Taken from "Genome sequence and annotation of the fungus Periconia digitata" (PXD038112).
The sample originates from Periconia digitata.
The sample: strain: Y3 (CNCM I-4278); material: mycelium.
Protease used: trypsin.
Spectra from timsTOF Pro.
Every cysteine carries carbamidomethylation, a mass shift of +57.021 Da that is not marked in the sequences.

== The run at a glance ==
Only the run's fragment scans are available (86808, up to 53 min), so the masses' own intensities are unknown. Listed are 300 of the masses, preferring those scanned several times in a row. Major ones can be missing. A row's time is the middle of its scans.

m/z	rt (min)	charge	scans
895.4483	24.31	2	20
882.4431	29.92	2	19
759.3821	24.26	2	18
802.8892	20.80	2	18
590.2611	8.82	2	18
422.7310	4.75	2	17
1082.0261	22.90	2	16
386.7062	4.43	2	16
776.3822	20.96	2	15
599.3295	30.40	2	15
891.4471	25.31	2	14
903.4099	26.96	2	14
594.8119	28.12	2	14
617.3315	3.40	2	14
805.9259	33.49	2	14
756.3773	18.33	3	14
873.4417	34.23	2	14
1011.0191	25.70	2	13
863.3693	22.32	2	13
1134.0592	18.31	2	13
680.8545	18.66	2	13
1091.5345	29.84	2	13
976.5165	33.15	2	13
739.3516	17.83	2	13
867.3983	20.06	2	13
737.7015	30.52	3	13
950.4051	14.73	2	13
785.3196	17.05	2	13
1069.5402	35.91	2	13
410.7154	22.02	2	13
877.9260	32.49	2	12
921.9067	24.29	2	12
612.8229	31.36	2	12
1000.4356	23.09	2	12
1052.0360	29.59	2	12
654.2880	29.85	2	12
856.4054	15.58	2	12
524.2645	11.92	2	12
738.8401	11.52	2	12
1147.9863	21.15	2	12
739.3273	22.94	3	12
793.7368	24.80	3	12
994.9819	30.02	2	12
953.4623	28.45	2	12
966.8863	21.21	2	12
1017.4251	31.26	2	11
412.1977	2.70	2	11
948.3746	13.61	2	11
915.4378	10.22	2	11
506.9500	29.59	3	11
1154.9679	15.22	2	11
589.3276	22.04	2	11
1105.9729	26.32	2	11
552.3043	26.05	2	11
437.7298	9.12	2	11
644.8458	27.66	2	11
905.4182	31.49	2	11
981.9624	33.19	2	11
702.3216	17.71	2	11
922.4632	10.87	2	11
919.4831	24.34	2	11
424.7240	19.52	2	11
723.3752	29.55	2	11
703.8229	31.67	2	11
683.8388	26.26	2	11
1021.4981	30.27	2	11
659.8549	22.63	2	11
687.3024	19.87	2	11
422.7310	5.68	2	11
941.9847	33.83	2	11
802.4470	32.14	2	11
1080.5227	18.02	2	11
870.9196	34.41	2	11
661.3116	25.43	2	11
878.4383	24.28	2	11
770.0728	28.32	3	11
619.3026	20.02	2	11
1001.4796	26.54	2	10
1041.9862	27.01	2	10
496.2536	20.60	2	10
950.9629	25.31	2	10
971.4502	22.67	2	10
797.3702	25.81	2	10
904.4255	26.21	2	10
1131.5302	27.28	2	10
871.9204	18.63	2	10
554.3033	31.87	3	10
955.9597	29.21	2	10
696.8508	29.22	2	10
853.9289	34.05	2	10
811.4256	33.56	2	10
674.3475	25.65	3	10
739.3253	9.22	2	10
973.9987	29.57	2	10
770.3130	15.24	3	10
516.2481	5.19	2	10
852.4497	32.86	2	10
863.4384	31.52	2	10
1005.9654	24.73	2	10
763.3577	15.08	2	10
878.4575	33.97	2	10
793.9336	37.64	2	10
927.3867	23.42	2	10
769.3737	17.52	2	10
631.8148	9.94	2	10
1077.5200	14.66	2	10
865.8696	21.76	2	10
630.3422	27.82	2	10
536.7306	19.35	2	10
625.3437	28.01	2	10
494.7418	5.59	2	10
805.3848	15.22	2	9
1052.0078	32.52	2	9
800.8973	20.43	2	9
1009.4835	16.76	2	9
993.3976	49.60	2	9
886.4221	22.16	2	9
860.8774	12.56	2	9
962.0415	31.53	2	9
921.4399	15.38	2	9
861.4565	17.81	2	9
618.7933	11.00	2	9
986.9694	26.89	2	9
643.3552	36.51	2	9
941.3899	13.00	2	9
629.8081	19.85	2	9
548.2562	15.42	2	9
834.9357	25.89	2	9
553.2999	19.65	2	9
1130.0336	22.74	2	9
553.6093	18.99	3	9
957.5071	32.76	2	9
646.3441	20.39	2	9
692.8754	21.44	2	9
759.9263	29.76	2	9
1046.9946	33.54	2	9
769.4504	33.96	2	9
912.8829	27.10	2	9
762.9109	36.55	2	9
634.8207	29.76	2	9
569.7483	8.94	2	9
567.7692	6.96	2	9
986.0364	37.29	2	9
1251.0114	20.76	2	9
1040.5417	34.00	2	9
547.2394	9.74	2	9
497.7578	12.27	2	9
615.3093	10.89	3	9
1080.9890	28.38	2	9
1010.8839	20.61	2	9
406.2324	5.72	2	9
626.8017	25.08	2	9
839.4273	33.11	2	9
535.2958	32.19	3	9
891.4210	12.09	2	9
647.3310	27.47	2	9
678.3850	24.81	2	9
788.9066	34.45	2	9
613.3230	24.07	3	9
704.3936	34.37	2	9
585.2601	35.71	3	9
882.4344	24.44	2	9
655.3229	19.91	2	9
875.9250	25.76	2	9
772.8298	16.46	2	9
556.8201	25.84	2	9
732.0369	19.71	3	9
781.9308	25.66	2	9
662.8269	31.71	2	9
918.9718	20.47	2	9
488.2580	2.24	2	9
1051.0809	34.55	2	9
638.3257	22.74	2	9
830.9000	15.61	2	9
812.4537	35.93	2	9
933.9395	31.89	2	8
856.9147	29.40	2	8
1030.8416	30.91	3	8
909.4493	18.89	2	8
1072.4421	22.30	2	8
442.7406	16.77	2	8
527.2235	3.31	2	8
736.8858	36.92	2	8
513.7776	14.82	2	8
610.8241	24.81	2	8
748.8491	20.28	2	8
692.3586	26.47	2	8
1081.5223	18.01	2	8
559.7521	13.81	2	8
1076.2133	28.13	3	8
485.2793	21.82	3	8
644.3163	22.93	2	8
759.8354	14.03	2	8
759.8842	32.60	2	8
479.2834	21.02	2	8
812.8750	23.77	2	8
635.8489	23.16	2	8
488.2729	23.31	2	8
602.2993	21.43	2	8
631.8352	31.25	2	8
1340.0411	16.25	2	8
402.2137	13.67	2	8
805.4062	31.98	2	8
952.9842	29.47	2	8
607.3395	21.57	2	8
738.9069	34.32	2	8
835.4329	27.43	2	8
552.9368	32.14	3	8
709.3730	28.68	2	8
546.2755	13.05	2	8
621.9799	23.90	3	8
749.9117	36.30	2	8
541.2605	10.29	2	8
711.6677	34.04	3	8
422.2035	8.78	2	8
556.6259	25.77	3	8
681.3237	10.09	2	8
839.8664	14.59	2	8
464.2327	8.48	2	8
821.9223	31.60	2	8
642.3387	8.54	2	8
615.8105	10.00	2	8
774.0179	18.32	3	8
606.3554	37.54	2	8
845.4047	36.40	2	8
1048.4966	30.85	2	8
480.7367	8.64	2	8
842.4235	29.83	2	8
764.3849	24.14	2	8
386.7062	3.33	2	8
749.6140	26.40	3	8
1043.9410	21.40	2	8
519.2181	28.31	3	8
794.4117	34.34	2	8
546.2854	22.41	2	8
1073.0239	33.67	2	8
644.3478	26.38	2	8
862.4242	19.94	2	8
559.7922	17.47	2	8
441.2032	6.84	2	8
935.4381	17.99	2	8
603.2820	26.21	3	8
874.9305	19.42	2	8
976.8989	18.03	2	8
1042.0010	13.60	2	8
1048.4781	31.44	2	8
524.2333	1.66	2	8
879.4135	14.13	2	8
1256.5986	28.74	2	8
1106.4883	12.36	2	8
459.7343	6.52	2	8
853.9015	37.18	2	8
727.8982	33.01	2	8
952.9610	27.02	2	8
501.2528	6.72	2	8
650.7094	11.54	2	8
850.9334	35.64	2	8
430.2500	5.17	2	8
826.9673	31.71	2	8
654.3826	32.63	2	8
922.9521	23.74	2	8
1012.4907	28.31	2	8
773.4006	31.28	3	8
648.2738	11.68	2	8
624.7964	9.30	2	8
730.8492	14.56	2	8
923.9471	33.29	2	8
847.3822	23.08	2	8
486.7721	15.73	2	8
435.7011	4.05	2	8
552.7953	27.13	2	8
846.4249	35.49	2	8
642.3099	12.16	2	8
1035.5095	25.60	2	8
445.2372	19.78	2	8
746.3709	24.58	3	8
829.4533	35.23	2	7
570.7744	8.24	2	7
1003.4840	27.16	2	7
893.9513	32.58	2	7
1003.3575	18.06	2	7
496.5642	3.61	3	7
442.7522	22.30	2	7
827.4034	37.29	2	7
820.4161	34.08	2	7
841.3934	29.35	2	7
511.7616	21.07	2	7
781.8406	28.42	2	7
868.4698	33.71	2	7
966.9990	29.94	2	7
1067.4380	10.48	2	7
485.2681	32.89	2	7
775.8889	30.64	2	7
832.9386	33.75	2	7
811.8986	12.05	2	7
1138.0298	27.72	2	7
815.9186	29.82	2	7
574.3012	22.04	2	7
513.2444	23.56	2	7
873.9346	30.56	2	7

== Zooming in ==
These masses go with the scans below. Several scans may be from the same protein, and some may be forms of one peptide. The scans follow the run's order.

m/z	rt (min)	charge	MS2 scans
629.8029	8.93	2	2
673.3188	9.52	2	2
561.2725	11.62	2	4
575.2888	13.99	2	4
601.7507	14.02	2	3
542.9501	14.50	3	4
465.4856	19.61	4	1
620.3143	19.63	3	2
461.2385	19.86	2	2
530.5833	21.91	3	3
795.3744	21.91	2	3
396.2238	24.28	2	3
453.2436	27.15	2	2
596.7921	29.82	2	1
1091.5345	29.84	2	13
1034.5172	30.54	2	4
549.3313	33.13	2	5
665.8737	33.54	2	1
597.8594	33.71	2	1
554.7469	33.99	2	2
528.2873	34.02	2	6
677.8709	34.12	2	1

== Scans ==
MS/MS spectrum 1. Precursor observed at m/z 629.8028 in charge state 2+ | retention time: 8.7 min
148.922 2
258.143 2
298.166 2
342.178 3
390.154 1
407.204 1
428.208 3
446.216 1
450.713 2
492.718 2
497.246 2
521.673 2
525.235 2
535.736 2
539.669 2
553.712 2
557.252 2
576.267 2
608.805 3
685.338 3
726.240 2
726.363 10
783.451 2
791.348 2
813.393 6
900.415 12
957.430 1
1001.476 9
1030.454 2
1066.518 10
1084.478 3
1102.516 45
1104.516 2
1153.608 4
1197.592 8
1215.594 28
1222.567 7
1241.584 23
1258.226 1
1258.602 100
Peak identities: 497.246 y4 | 726.363 y6 | 813.393 y7 | 407.204 y7++ | 900.415 y8 | 450.713 y8++ | 1001.476 y9 | 1102.516 y10 | 258.143 b2 | 446.216 b4 | 1084.478 b10 | 492.718 y9-NH3++ | 428.208 b4-H2O | 1258.602 p
Suggested sequence: [+43.0058]-ITTSSQTGQHR, probability 0.85
Protein: Translation initiation factor 5A-like N-terminal domain-containing protein (PDIGIT_LOCUS13997, A0A9W4UTE0)

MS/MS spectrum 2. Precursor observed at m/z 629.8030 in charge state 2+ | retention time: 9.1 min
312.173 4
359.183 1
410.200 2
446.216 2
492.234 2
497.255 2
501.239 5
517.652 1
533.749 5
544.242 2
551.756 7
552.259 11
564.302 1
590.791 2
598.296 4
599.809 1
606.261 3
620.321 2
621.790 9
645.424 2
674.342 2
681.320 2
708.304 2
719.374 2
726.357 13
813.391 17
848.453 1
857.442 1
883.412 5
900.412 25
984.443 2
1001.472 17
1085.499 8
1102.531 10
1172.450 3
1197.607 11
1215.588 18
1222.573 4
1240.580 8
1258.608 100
The same precursor as scan 1 and at about the same time. Shared peaks include scan 1's b4, y4, y6, y7, y8, y9 and y10.
Peak identities: 312.173 y2 | 497.255 y4 | 598.296 y5 | 726.357 y6 | 813.391 y7 | 900.412 y8 | 1001.472 y9 | 501.239 y9++ | 1102.531 y10 | 551.756 y10++ | 359.183 b3 | 446.216 b4 | 883.412 y8-NH3 | 984.443 y9-NH3 | 492.234 y9-H2O++ | 1085.499 y10-NH3 | 533.749 b10-H2O++ | 1258.608 p
Suggested sequence: [+43.0058]-ITTSSQTGQHR, probability 0.85
Protein: Translation initiation factor 5A-like N-terminal domain-containing protein (PDIGIT_LOCUS13997, A0A9W4UTE0)

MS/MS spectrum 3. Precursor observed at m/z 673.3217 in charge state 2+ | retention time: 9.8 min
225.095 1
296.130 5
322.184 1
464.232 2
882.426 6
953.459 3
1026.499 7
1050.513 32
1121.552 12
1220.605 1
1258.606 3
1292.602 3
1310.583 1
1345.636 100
Peak identities: 882.426 y8 | 953.459 y9 | 1050.513 y10 | 1121.552 y11 | 1258.606 y12 | 225.095 b2 | 296.130 b3 | 1345.636 p
Suggested sequence: SHAPAPSSVSSYR, probability 0.90
Protein: Translation initiation factor 5A-like N-terminal domain-containing protein (PDIGIT_LOCUS13997, A0A9W4UTE0)

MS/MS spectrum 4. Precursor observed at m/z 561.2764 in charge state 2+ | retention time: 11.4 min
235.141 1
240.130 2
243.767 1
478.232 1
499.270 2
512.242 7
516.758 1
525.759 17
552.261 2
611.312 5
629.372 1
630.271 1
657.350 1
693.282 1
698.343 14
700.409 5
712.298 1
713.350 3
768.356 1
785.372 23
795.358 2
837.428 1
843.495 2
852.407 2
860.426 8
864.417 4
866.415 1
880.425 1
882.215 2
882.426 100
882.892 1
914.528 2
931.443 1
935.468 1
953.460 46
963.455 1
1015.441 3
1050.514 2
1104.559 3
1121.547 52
Against scan 3, the neutral mass is about 224.09 Da lighter. Recurring here: that scan's y8, y9 and y10.
Peak identities: 512.242 y4 | 611.312 y5 | 698.343 y6 | 785.372 y7 | 882.426 y8 | 953.460 y9 | 1050.514 y10 | 525.759 y10++ | 240.130 b3 | 864.417 y8-H2O | 516.758 y10-H2O++ | 1121.547 p
Suggested sequence: APAPSSVSSYR, probability 0.99
Protein: Translation initiation factor 5A-like N-terminal domain-containing protein (PDIGIT_LOCUS13997, A0A9W4UTE0)

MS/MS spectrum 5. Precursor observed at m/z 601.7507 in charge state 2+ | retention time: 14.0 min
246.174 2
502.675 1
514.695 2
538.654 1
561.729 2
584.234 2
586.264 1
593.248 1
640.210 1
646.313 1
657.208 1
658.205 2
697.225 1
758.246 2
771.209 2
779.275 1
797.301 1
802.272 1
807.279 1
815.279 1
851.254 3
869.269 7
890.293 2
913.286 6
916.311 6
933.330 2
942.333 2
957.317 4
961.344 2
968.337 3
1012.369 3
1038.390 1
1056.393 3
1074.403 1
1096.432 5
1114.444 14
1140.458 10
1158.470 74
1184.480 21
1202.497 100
Peak identities: 802.272 y7 | 933.330 y8 | 502.675 y9++ | 957.317 b9 | 1056.393 b10 | 916.311 y8-NH3 | 1038.390 b10-H2O | 593.248 p-NH3++ | 1202.497 p
Suggested sequence: VVAMTETGDVK with an iron(III) ion in place of three protons (+52.911 Da); the site is not settled, probability 0.40
Protein: Translation initiation factor 5A-like N-terminal domain-containing protein (PDIGIT_LOCUS13997, A0A9W4UTE0), if the peptide is right

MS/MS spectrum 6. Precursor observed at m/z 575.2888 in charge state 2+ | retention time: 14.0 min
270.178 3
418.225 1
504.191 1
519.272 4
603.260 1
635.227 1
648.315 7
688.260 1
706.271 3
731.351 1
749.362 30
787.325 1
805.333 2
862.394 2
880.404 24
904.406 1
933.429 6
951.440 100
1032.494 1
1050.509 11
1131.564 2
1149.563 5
Peak identities: 418.225 y4 | 519.272 y5 | 648.315 y6 | 749.362 y7 | 880.404 y8 | 951.440 y9 | 1050.509 y10 | 270.178 b3 | 904.406 b9 | 731.351 y7-H2O | 862.394 y8-H2O | 933.429 y9-H2O | 1032.494 y10-H2O
Suggested sequence: VVAMTETGDVK, probability 0.99
Protein: Translation initiation factor 5A-like N-terminal domain-containing protein (PDIGIT_LOCUS13997, A0A9W4UTE0)

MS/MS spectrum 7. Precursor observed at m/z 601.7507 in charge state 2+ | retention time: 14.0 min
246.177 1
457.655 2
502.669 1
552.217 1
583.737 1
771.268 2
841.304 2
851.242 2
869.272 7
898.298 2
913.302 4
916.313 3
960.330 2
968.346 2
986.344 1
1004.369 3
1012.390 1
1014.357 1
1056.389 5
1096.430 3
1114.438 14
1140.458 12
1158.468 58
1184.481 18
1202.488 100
Peak identities: 246.177 y2 | 1004.369 y9 | 552.217 y10++ | 1056.389 b10 | 986.344 y9-H2O | 1202.488 p
Suggested sequence: VVAMTETGDVK plus an iron(III) ion in place of three protons (+52.911 Da), site not determined, probability 0.40
Protein: Translation initiation factor 5A-like N-terminal domain-containing protein (PDIGIT_LOCUS13997, A0A9W4UTE0), if the peptide is right

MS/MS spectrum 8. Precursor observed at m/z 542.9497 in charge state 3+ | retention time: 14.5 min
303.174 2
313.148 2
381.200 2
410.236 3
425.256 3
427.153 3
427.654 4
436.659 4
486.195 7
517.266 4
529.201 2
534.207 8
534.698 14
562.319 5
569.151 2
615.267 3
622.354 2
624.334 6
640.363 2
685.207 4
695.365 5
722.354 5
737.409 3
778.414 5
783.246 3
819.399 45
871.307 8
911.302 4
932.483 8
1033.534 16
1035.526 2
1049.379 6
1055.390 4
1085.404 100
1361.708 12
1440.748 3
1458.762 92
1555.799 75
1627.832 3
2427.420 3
Peak identities: 425.256 y3 | 562.319 y4 | 722.354 y5 | 819.399 y6 | 932.483 y7 | 1033.534 y8 | 517.266 y8++ | 624.334 y10++ | 1361.708 y11 | 1458.762 y12 | 1555.799 y13 | 778.414 y13++ | 695.365 b7 | 1440.748 y12-H2O | 313.148 internal-PNT | 640.363 internal-PNTITI
Suggested sequence: APPNTITIPCHHIR, probability 0.99
Protein: Translation initiation factor 5A-like N-terminal domain-containing protein (PDIGIT_LOCUS13997, A0A9W4UTE0)

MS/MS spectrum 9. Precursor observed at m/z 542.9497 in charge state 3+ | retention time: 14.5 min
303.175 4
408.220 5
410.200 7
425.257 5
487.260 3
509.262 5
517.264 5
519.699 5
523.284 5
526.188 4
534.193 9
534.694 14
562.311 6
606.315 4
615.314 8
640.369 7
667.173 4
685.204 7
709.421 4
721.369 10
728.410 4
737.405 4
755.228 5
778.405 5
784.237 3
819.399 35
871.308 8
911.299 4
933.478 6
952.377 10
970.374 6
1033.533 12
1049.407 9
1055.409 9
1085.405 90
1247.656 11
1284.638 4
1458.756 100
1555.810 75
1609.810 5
The same precursor as scan 8 and at about the same time. Shared peaks include that scan's y3, y4, y6, y8, y8++, y12, y13 and y13++.
Peak identities: 425.257 y3 | 562.311 y4 | 819.399 y6 | 410.200 y6++ | 1033.533 y8 | 517.264 y8++ | 1247.656 y10 | 1458.756 y12 | 1555.810 y13 | 778.405 y13++ | 721.369 y12-NH3++ | 523.284 internal-PPNTI
Suggested sequence: APPNTITIPCHHIR, probability 0.99
Protein: Translation initiation factor 5A-like N-terminal domain-containing protein (PDIGIT_LOCUS13997, A0A9W4UTE0)

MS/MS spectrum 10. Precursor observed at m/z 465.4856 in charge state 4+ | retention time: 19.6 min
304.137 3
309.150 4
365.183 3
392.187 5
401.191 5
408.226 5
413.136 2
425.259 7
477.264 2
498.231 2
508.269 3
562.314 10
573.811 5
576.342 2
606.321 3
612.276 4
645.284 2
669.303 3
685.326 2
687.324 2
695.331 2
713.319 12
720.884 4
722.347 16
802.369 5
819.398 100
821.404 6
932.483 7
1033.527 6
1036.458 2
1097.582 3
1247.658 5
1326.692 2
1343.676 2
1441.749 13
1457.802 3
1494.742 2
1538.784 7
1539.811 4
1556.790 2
Compared with scan 8, this peptide measures about 232.09 Da heavier. The peaks in common include that scan's y3, y4, y5, y6, y7 and y8.
Peak identities: 425.259 y3 | 562.314 y4 | 722.347 y5 | 819.398 y6 | 932.483 y7 | 1033.527 y8 | 573.811 y9++ | 1247.658 y10 | 498.231 b5 | 612.276 b6 | 713.319 b7 | 802.369 y6-NH3 | 508.269 y8-H2O++ | 1343.676 y11-H2O | 720.884 y12-H2O++ | 1538.784 y13-NH3 | 685.326 a7 | 645.284 internal-PCHHI
Suggested sequence: TMAPPNTITIPCHHIR, probability 0.99
Protein: Translation initiation factor 5A-like N-terminal domain-containing protein (PDIGIT_LOCUS13997, A0A9W4UTE0)

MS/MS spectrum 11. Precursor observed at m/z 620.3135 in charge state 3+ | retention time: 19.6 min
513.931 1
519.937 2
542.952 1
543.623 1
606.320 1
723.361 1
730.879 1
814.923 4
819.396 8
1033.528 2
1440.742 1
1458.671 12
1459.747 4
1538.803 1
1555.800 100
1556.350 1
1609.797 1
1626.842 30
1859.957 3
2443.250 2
Against scan 8, this peptide measures about 232.09 Da heavier. Shared peaks include that scan's y6, y8 and y13.
Peak identities: 819.396 y6 | 1033.528 y8 | 1555.800 y13 | 1626.842 y14 | 542.952 y14+++ | 1440.742 y12-H2O | 1538.803 y13-NH3 | 1609.797 y14-NH3
Suggested sequence: TMAPPNTITIPCHHIR, probability 0.90
Protein: Translation initiation factor 5A-like N-terminal domain-containing protein (PDIGIT_LOCUS13997, A0A9W4UTE0)

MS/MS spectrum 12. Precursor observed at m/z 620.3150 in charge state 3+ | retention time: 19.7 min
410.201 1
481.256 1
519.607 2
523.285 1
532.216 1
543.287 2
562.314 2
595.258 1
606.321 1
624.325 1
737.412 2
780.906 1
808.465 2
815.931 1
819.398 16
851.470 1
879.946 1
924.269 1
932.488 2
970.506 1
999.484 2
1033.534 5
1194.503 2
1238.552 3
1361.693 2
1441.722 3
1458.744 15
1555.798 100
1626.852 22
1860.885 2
The same precursor as scan 11 and at about the same time. Shared peaks include that scan's y6, y8, y13 and y14.
Peak identities: 562.314 y4 | 819.398 y6 | 410.201 y6++ | 932.488 y7 | 1033.534 y8 | 624.325 y10++ | 1361.693 y11 | 1458.744 y12 | 1555.798 y13 | 1626.852 y14 | 1441.722 y12-NH3 | 523.285 internal-PPNTI
Suggested sequence: TMAPPNTITIPCHHIR, probability 0.99
Protein: Translation initiation factor 5A-like N-terminal domain-containing protein (PDIGIT_LOCUS13997, A0A9W4UTE0)

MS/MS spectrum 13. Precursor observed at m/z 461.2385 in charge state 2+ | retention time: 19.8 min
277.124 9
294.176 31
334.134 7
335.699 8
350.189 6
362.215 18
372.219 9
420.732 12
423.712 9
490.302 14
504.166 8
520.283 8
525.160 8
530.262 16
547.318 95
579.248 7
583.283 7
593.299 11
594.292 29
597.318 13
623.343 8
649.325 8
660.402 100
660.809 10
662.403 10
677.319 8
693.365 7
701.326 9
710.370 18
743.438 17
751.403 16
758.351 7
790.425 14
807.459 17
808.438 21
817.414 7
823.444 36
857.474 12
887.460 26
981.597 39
Peak identities: 294.176 y2 | 490.302 y4 | 547.318 y5 | 660.402 y6 | 807.459 y7 | 743.438 y7-CH4SO | 790.425 y7-NH3 | 758.351 b7-NH3
Suggested sequence: NM[+15.9949]LGPVFK, probability 0.98
Protein: Translation initiation factor 5A-like N-terminal domain-containing protein (PDIGIT_LOCUS13997, A0A9W4UTE0)

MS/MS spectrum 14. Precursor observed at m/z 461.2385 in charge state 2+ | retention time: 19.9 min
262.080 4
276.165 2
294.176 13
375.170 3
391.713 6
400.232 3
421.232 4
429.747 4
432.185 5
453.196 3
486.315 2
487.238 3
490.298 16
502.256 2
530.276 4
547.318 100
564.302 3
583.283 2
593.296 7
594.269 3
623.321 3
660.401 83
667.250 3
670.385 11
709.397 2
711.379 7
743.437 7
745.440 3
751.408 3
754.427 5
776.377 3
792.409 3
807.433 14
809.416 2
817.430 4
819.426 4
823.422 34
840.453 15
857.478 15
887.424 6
Same precursor as scan 13 and at about the same time. Recurring here: that scan's y2, y4, y5 and y6.
Peak identities: 294.176 y2 | 490.298 y4 | 547.318 y5 | 660.401 y6 | 807.433 y7 | 262.080 b2 | 375.170 b3 | 432.185 b4 | 743.437 y7-CH4SO | 711.379 b7-CH4SO
Suggested sequence: NM[+15.9949]LGPVFK, probability 0.98
Protein: Translation initiation factor 5A-like N-terminal domain-containing protein (PDIGIT_LOCUS13997, A0A9W4UTE0)

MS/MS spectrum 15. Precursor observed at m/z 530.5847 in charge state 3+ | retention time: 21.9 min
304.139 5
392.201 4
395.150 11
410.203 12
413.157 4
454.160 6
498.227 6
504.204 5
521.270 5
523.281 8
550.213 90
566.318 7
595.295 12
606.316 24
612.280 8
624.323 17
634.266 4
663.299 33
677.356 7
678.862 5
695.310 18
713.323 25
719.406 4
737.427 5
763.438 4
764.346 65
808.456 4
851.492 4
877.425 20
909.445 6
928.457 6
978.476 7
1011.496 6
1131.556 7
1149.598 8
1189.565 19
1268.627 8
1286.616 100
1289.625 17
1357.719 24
Compared with scan 10, this peptide measures about 269.18 Da lighter. Shared peaks include scan 10's b5, b6 and b7. Moved by the same mass: that scan's y6 to 550.213 (y4 here), y7 to 663.299 (y5 here), y8 to 764.346 (y6 here), y10 to 978.476 (y8 here).
Peak identities: 550.213 y4 | 663.299 y5 | 764.346 y6 | 877.425 y7 | 978.476 y8 | 1189.565 y10 | 595.295 y10++ | 1286.616 y11 | 498.227 b5 | 612.280 b6 | 713.323 b7 | 1268.627 y11-H2O | 695.310 b7-H2O | 909.445 b9-H2O | 395.150 internal-PCH | 410.203 internal-PPNT | 523.281 internal-PPNTI
Suggested sequence: TMAPPNTITIPCHH, probability 0.99
Protein: Translation initiation factor 5A-like N-terminal domain-containing protein (PDIGIT_LOCUS13997, A0A9W4UTE0)

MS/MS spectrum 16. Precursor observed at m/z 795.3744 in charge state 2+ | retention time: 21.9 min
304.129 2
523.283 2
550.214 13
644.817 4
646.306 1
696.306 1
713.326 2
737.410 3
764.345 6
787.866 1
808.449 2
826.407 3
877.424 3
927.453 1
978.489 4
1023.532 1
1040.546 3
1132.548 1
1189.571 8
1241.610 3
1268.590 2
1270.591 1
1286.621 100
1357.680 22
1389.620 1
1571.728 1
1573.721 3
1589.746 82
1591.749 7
Same neutral mass as scan 15, in a different charge state and at about the same time. Shared peaks include that scan's b7, y4, y6, y7, y8, y10 and y11.
Peak identities: 550.214 y4 | 764.345 y6 | 877.424 y7 | 978.489 y8 | 1189.571 y10 | 1286.621 y11 | 1357.680 y12 | 304.129 b3 | 713.326 b7 | 826.407 b8 | 927.453 b9 | 1040.546 b10 | 1268.590 y11-H2O | 696.306 b7-NH3 | 1589.746 p | 523.283 internal-PPNTI
Suggested sequence: TMAPPNTITIPCHH, probability 0.99
Protein: Translation initiation factor 5A-like N-terminal domain-containing protein (PDIGIT_LOCUS13997, A0A9W4UTE0)

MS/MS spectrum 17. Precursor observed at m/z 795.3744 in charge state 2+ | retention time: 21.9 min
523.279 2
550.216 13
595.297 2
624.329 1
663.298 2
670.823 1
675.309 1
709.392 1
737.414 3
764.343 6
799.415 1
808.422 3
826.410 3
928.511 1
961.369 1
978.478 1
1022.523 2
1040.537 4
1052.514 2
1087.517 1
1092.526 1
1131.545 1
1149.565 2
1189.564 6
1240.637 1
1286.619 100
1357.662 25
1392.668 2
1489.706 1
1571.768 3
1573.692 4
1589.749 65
Same precursor as scan 16 and at about the same time. Shared peaks include scan 16's b8, b10, y4, y6, y8, y10, y11 and y12.
Peak identities: 550.216 y4 | 663.298 y5 | 764.343 y6 | 978.478 y8 | 1092.526 y9 | 1189.564 y10 | 595.297 y10++ | 1286.619 y11 | 1357.662 y12 | 826.410 b8 | 1040.537 b10 | 670.823 y12-NH3++ | 1022.523 b10-H2O | 1589.749 p | 624.329 internal-PPNTIT
Suggested sequence: TMAPPNTITIPCHH, probability 0.99
Protein: Translation initiation factor 5A-like N-terminal domain-containing protein (PDIGIT_LOCUS13997, A0A9W4UTE0)

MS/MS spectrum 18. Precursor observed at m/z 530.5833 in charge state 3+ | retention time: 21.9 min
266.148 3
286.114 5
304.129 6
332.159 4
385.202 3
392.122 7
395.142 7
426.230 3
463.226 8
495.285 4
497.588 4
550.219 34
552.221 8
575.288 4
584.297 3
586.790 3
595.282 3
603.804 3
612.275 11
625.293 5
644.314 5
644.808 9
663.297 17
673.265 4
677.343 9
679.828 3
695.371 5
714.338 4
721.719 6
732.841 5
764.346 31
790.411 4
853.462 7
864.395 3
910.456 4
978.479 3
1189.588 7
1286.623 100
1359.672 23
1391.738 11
The same precursor as scan 15 and at about the same time. The peaks in common include that scan's b6, y4, y5, y6, y8, y10, y10++ and y11.
Peak identities: 550.219 y4 | 663.297 y5 | 332.159 y5++ | 764.346 y6 | 978.479 y8 | 1189.588 y10 | 595.282 y10++ | 1286.623 y11 | 304.129 b3 | 612.275 b6 | 586.790 y10-NH3++ | 266.148 internal-APP | 426.230 internal-PNTI
Suggested sequence: TMAPPNTITIPCHH, probability 0.90
Protein: Translation initiation factor 5A-like N-terminal domain-containing protein (PDIGIT_LOCUS13997, A0A9W4UTE0)

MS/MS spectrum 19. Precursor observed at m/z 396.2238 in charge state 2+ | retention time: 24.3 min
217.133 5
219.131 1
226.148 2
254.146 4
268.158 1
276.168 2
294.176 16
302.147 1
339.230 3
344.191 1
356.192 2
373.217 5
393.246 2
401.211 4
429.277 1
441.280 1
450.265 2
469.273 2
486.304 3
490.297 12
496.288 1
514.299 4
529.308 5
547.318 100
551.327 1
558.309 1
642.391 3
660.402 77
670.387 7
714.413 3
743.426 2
Against scan 13, the neutral mass is about 130.03 Da lighter. Recurring here: scan 13's y2, y4, y5 and y6.
Peak identities: 294.176 y2 | 393.246 y3 | 490.297 y4 | 547.318 y5 | 660.402 y6 | 302.147 b3 | 276.168 y2-H2O | 217.133 a2 | 254.146 internal-GPV | 344.191 internal-PVF | 401.211 internal-GPVF
Suggested sequence: MLGPVFK, probability 0.99
Protein: Translation initiation factor 5A-like N-terminal domain-containing protein (PDIGIT_LOCUS13997, A0A9W4UTE0)

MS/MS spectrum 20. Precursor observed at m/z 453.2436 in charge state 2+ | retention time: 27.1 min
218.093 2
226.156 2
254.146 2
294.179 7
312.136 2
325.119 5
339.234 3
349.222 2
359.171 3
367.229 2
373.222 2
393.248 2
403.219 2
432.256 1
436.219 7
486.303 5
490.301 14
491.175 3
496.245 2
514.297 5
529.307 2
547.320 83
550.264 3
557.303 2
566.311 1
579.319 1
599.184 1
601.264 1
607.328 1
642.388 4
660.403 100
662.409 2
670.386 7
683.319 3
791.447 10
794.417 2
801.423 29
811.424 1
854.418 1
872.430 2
Relative to scan 13, the neutral mass is about 15.99 Da lighter. The peaks in common include that scan's y2, y4, y5 and y6.
Peak identities: 294.179 y2 | 393.248 y3 | 490.301 y4 | 547.320 y5 | 660.403 y6 | 791.447 y7 | 359.171 b3 | 218.093 a2 | 254.146 internal-GPV | 367.229 internal-LGPV
Suggested sequence: NMLGPVFK, probability 0.99
Protein: Translation initiation factor 5A-like N-terminal domain-containing protein (PDIGIT_LOCUS13997, A0A9W4UTE0)

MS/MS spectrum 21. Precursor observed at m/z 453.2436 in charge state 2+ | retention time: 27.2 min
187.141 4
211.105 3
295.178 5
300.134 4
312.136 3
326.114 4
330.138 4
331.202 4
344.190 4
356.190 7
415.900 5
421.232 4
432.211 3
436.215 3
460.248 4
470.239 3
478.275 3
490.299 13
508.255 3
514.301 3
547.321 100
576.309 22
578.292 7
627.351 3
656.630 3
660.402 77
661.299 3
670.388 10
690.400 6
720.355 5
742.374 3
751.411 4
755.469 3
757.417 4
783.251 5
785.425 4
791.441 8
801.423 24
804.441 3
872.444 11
The same precursor as scan 20 and at about the same time. The peaks in common include scan 20's y4, y5, y6 and y7.
Peak identities: 490.299 y4 | 547.321 y5 | 660.402 y6 | 791.441 y7 | 742.374 b7-NH3
Suggested sequence: NMLGPVFK, probability 0.95
Protein: Translation initiation factor 5A-like N-terminal domain-containing protein (PDIGIT_LOCUS13997, A0A9W4UTE0)

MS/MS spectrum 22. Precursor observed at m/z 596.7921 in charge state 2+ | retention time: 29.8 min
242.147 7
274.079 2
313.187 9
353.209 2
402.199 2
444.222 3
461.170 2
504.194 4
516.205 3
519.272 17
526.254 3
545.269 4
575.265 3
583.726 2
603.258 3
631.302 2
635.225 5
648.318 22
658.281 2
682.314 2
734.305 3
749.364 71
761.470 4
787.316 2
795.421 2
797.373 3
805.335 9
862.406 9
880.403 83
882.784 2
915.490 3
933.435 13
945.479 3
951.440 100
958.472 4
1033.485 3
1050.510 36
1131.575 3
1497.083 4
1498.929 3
Relative to scan 6, the neutral mass is about 43.01 Da heavier. Recurring here: that scan's y5, y6, y7, y8, y9 and y10. Shifted by that mass: that scan's b3 to 313.187.
Peak identities: 519.272 y5 | 648.318 y6 | 749.364 y7 | 880.403 y8 | 951.440 y9 | 1050.510 y10 | 242.147 b2 | 313.187 b3 | 444.222 b4 | 545.269 b5 | 631.302 y6-NH3 | 862.406 y8-H2O | 933.435 y9-H2O | 1033.485 y10-NH3
Suggested sequence: [+43.0058]-VVAMTETGDVK, probability 0.80
Protein: Translation initiation factor 5A-like N-terminal domain-containing protein (PDIGIT_LOCUS13997, A0A9W4UTE0), if the peptide is right

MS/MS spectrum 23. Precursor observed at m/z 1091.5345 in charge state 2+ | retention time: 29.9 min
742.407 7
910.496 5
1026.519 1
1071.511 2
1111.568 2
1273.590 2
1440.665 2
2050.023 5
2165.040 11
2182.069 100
Peak identities: 742.407 y7 | 910.496 y9 | 1111.568 y11 | 1071.511 b9 | 1440.665 b13 | 2050.023 b19 | 2182.069 p
Suggested sequence: QLHEESSFISNPAPSVVVQN, probability 0.60
Protein: Translation initiation factor 5A-like N-terminal domain-containing protein (PDIGIT_LOCUS13997, A0A9W4UTE0), if the peptide is right

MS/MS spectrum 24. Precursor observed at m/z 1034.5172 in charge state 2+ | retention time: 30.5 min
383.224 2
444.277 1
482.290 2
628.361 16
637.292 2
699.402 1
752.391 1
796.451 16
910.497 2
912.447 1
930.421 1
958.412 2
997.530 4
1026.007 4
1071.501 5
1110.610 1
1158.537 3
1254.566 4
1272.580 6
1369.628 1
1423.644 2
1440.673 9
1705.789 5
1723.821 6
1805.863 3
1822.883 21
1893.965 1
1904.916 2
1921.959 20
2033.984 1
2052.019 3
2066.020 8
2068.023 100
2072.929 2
Peak identities: 444.277 y4 | 628.361 y6 | 699.402 y7 | 796.451 y8 | 910.497 y9 | 997.530 y10 | 1110.610 y11 | 637.292 b5 | 958.412 b8 | 1071.501 b9 | 1158.537 b10 | 1272.580 b11 | 1369.628 b12 | 1440.673 b13 | 1723.821 b16 | 1822.883 b17 | 1921.959 b18 | 1254.566 b11-H2O | 1423.644 b13-NH3 | 1705.789 b16-H2O | 1805.863 b17-NH3 | 1904.916 b18-NH3 | 930.421 a8 | 1893.965 a18 | 1026.007 p-NH3++ | 2068.023 p | 383.224 internal-PSVV
Suggested sequence: QLHEESSFISNPAPSVVVQ, probability 0.99
Protein: Translation initiation factor 5A-like N-terminal domain-containing protein (PDIGIT_LOCUS13997, A0A9W4UTE0)

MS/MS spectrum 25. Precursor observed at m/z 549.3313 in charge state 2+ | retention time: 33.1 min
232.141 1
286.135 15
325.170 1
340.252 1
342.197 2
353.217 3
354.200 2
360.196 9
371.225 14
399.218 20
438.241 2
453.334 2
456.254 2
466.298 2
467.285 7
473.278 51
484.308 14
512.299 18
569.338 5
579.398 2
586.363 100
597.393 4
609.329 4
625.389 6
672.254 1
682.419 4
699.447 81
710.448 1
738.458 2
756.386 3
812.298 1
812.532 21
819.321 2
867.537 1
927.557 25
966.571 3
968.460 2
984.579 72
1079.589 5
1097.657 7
Peak identities: 232.141 y2 | 360.196 y3 | 473.278 y4 | 586.363 y5 | 699.447 y6 | 812.532 y7 | 927.557 y8 | 984.579 y9 | 286.135 b3 | 399.218 b4 | 512.299 b5 | 625.389 b6 | 456.254 y4-NH3 | 569.338 y5-NH3 | 682.419 y6-NH3 | 966.571 y9-H2O | 371.225 a4 | 484.308 a5 | 597.393 a6 | 1097.657 p
Suggested sequence: IGDLLILQGR, probability 0.99
Protein: Translation initiation factor 5A-like N-terminal domain-containing protein (PDIGIT_LOCUS13997, A0A9W4UTE0)

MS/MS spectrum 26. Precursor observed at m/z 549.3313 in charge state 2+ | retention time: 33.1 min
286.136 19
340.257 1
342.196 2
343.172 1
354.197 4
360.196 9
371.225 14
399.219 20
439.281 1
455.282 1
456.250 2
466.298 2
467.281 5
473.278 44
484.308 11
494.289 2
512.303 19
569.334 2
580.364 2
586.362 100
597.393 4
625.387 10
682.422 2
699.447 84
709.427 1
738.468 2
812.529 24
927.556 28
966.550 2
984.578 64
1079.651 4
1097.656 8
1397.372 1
The same precursor as scan 25 and at about the same time. Shared peaks include scan 25's b6, y3, y4, y5, y6, y7, y8 and y9.
Peak identities: 360.196 y3 | 473.278 y4 | 586.362 y5 | 699.447 y6 | 812.529 y7 | 927.556 y8 | 984.578 y9 | 286.136 b3 | 399.219 b4 | 512.303 b5 | 625.387 b6 | 738.468 b7 | 343.172 y3-NH3 | 456.250 y4-NH3 | 569.334 y5-NH3 | 682.422 y6-NH3 | 455.282 y8-H2O++ | 494.289 b5-H2O | 371.225 a4 | 484.308 a5 | 597.393 a6 | 1097.656 p | 340.257 internal-LLI
Suggested sequence: IGDLLILQGR, probability 0.99
Protein: Translation initiation factor 5A-like N-terminal domain-containing protein (PDIGIT_LOCUS13997, A0A9W4UTE0)

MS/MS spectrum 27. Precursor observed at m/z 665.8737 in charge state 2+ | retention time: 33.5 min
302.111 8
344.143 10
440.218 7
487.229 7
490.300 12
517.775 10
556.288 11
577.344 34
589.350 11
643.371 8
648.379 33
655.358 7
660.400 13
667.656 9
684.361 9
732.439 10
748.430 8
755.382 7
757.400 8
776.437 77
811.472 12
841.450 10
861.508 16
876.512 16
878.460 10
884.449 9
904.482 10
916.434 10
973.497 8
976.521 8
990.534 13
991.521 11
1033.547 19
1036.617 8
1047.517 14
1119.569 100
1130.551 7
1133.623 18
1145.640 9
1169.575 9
Relative to scan 19, the neutral mass is about 539.30 Da heavier. Shared peaks include scan 19's y4 and y6. Moved by the same mass: scan 19's b3 to 841.450 (b8 here).
Peak identities: 490.300 y4 | 660.400 y6 | 1033.547 y9 | 841.450 b8 | 643.371 y6-NH3
Suggested sequence: VVVQNMLGPVFK, probability 0.50
Protein: Translation initiation factor 5A-like N-terminal domain-containing protein (PDIGIT_LOCUS13997, A0A9W4UTE0), if the peptide is right

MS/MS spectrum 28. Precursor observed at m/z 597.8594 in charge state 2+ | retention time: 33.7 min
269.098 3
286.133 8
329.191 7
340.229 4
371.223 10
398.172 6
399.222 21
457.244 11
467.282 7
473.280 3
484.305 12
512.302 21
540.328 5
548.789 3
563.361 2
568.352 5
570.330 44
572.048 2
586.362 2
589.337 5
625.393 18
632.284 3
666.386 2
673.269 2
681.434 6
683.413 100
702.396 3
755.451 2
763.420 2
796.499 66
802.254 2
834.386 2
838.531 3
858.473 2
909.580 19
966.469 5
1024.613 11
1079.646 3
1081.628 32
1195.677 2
Relative to scan 25, the neutral mass is about 97.06 Da heavier. Recurring here: that scan's b3, b4, b5 and b6. Shifted by that mass: scan 25's y2 to 329.191 (y3 here), y3 to 457.244 (y4 here), y4 to 570.330 (y5 here), y5 to 683.413 (y6 here), y6 to 796.499 (y7 here).
Peak identities: 329.191 y3 | 457.244 y4 | 570.330 y5 | 683.413 y6 | 796.499 y7 | 909.580 y8 | 1024.613 y9 | 1081.628 y10 | 286.133 b3 | 399.222 b4 | 512.302 b5 | 625.393 b6 | 1079.646 b10 | 540.328 b10++ | 666.386 y6-NH3 | 371.223 a4 | 589.337 p-NH3++
Suggested sequence: IGDLLILQGRP, probability 0.99
Protein: Translation initiation factor 5A-like N-terminal domain-containing protein (PDIGIT_LOCUS13997, A0A9W4UTE0)

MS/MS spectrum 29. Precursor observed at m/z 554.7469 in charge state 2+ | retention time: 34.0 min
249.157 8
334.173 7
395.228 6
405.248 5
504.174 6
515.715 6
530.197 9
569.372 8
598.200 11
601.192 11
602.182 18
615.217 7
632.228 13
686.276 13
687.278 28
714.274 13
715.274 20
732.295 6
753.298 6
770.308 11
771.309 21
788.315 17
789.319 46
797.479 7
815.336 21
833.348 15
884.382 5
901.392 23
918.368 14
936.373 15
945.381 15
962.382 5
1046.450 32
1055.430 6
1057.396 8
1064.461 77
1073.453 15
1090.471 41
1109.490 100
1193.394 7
Peak identities: 395.228 y3 | 334.173 b3 | 601.192 b5 | 714.274 b6 | 962.382 b8 | 249.157 a2 | 686.276 a6
Suggested sequence: YLGVDLFTK and an iron(III) ion in place of three protons (+52.911 Da), position not fixed by the fragments, probability 0.30
Protein: Translation initiation factor 5A-like N-terminal domain-containing protein (PDIGIT_LOCUS13997, A0A9W4UTE0), if the peptide is right

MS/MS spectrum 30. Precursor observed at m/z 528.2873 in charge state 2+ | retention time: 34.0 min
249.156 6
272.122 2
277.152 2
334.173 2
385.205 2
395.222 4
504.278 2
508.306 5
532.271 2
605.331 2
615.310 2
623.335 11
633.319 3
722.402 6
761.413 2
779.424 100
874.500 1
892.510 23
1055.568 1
Peak identities: 395.222 y3 | 508.306 y4 | 623.335 y5 | 722.402 y6 | 779.424 y7 | 892.510 y8 | 277.152 b2 | 334.173 b3 | 761.413 y7-H2O | 874.500 y8-H2O | 249.156 a2 | 1055.568 p | 272.122 internal-GVD | 385.205 internal-LGVD
Suggested sequence: YLGVDLFTK, probability 0.99
Protein: Translation initiation factor 5A-like N-terminal domain-containing protein (PDIGIT_LOCUS13997, A0A9W4UTE0)

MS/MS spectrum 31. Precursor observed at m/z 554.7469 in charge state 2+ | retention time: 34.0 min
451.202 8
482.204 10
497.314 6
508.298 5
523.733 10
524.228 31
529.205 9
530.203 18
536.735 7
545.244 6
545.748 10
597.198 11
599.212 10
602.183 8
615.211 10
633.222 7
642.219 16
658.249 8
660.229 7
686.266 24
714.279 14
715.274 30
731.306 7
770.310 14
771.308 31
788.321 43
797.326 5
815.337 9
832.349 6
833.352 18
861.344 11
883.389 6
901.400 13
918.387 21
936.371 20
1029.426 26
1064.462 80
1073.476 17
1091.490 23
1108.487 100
Peak identities: 832.349 y7 | 714.279 b6 | 861.344 b7 | 658.249 y5-H2O | 545.748 p-H2O++ | 1108.487 p
Suggested sequence: YLGVDLFTK with an iron(III) ion in place of three protons (+52.911 Da); the site is not settled, probability 0.40
Protein: Translation initiation factor 5A-like N-terminal domain-containing protein (PDIGIT_LOCUS13997, A0A9W4UTE0), if the peptide is right

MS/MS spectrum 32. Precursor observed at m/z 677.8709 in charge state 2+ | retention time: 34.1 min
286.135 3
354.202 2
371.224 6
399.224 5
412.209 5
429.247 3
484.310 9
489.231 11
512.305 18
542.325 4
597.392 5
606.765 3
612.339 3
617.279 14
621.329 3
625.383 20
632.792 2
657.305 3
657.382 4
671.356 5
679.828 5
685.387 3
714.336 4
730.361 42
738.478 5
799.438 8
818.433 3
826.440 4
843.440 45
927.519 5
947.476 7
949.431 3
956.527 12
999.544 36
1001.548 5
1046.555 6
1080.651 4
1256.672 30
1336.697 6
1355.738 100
Against scan 28, the neutral mass is about 160.02 Da heavier. The peaks in common include that scan's b3, b4, b5 and b6. Shifted by that mass: scan 28's y4 to 617.279 (y5 here), y5 to 730.361 (y6 here), y6 to 843.440 (y7 here), y7 to 956.527 (y8 here).
Peak identities: 489.231 y4 | 617.279 y5 | 730.361 y6 | 843.440 y7 | 956.527 y8 | 621.329 y11++ | 286.135 b3 | 399.224 b4 | 512.305 b5 | 625.383 b6 | 738.478 b7 | 826.440 y7-NH3 | 612.339 y11-H2O++ | 371.224 a4 | 484.310 a5 | 597.392 a6
Suggested sequence: IGDLLILQGRPC, probability 0.99
Protein: Translation initiation factor 5A-like N-terminal domain-containing protein (PDIGIT_LOCUS13997, A0A9W4UTE0)

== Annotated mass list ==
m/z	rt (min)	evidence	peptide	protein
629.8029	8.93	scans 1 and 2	[+43.0058]-ITTSSQTGQHR	Translation initiation factor 5A-like N-terminal domain-containing protein (A0A9W4UTE0)
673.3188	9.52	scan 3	SHAPAPSSVSSYR	Translation initiation factor 5A-like N-terminal domain-containing protein (A0A9W4UTE0)
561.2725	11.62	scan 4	APAPSSVSSYR	Translation initiation factor 5A-like N-terminal domain-containing protein (A0A9W4UTE0)
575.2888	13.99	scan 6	VVAMTETGDVK	Translation initiation factor 5A-like N-terminal domain-containing protein (A0A9W4UTE0)
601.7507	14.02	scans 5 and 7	VVAMTETGDVK and an iron(III) ion in place of three protons (+52.911 Da), position not fixed by the fragments (only a guess)	Translation initiation factor 5A-like N-terminal domain-containing protein (A0A9W4UTE0), if the peptide is right
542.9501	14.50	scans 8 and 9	APPNTITIPCHHIR	Translation initiation factor 5A-like N-terminal domain-containing protein (A0A9W4UTE0)
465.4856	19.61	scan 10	TMAPPNTITIPCHHIR	Translation initiation factor 5A-like N-terminal domain-containing protein (A0A9W4UTE0)
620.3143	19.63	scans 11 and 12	TMAPPNTITIPCHHIR	Translation initiation factor 5A-like N-terminal domain-containing protein (A0A9W4UTE0)
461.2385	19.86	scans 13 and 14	NM[+15.9949]LGPVFK	Translation initiation factor 5A-like N-terminal domain-containing protein (A0A9W4UTE0)
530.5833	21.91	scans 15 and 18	TMAPPNTITIPCHH	Translation initiation factor 5A-like N-terminal domain-containing protein (A0A9W4UTE0)
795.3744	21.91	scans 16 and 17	TMAPPNTITIPCHH	Translation initiation factor 5A-like N-terminal domain-containing protein (A0A9W4UTE0)
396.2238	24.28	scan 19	MLGPVFK	Translation initiation factor 5A-like N-terminal domain-containing protein (A0A9W4UTE0)
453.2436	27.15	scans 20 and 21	NMLGPVFK	Translation initiation factor 5A-like N-terminal domain-containing protein (A0A9W4UTE0)
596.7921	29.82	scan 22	[+43.0058]-VVAMTETGDVK (uncertain)	Translation initiation factor 5A-like N-terminal domain-containing protein (A0A9W4UTE0), if the peptide is right
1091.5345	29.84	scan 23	QLHEESSFISNPAPSVVVQN (uncertain)	Translation initiation factor 5A-like N-terminal domain-containing protein (A0A9W4UTE0), if the peptide is right
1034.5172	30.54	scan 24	QLHEESSFISNPAPSVVVQ	Translation initiation factor 5A-like N-terminal domain-containing protein (A0A9W4UTE0)
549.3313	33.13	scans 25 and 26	IGDLLILQGR	Translation initiation factor 5A-like N-terminal domain-containing protein (A0A9W4UTE0)
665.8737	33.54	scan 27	VVVQNMLGPVFK (uncertain)	Translation initiation factor 5A-like N-terminal domain-containing protein (A0A9W4UTE0), if the peptide is right
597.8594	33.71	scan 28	IGDLLILQGRP	Translation initiation factor 5A-like N-terminal domain-containing protein (A0A9W4UTE0)
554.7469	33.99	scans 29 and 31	YLGVDLFTK with an iron(III) ion in place of three protons (+52.911 Da); the site is not settled (only a guess)	Translation initiation factor 5A-like N-terminal domain-containing protein (A0A9W4UTE0), if the peptide is right
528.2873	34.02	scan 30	YLGVDLFTK	Translation initiation factor 5A-like N-terminal domain-containing protein (A0A9W4UTE0)
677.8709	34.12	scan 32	IGDLLILQGRPC	Translation initiation factor 5A-like N-terminal domain-containing protein (A0A9W4UTE0)

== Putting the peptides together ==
- Scans 1, 2, 3, 4, 6, 8, 9, 10, 11, 12, 13, 14, 15, 16, 17, 18, 19, 20, 21, 24, 25, 26, 28, 30 and 32: 14 peptides of Translation initiation factor 5A-like N-terminal domain-containing protein (PDIGIT_LOCUS13997, A0A9W4UTE0). These scans cover residues 346-358, 368-395, 400-446 and 459-469 of its 519 residues. Scans 5, 7, 22, 23, 27, 29 and 31 may belong here too.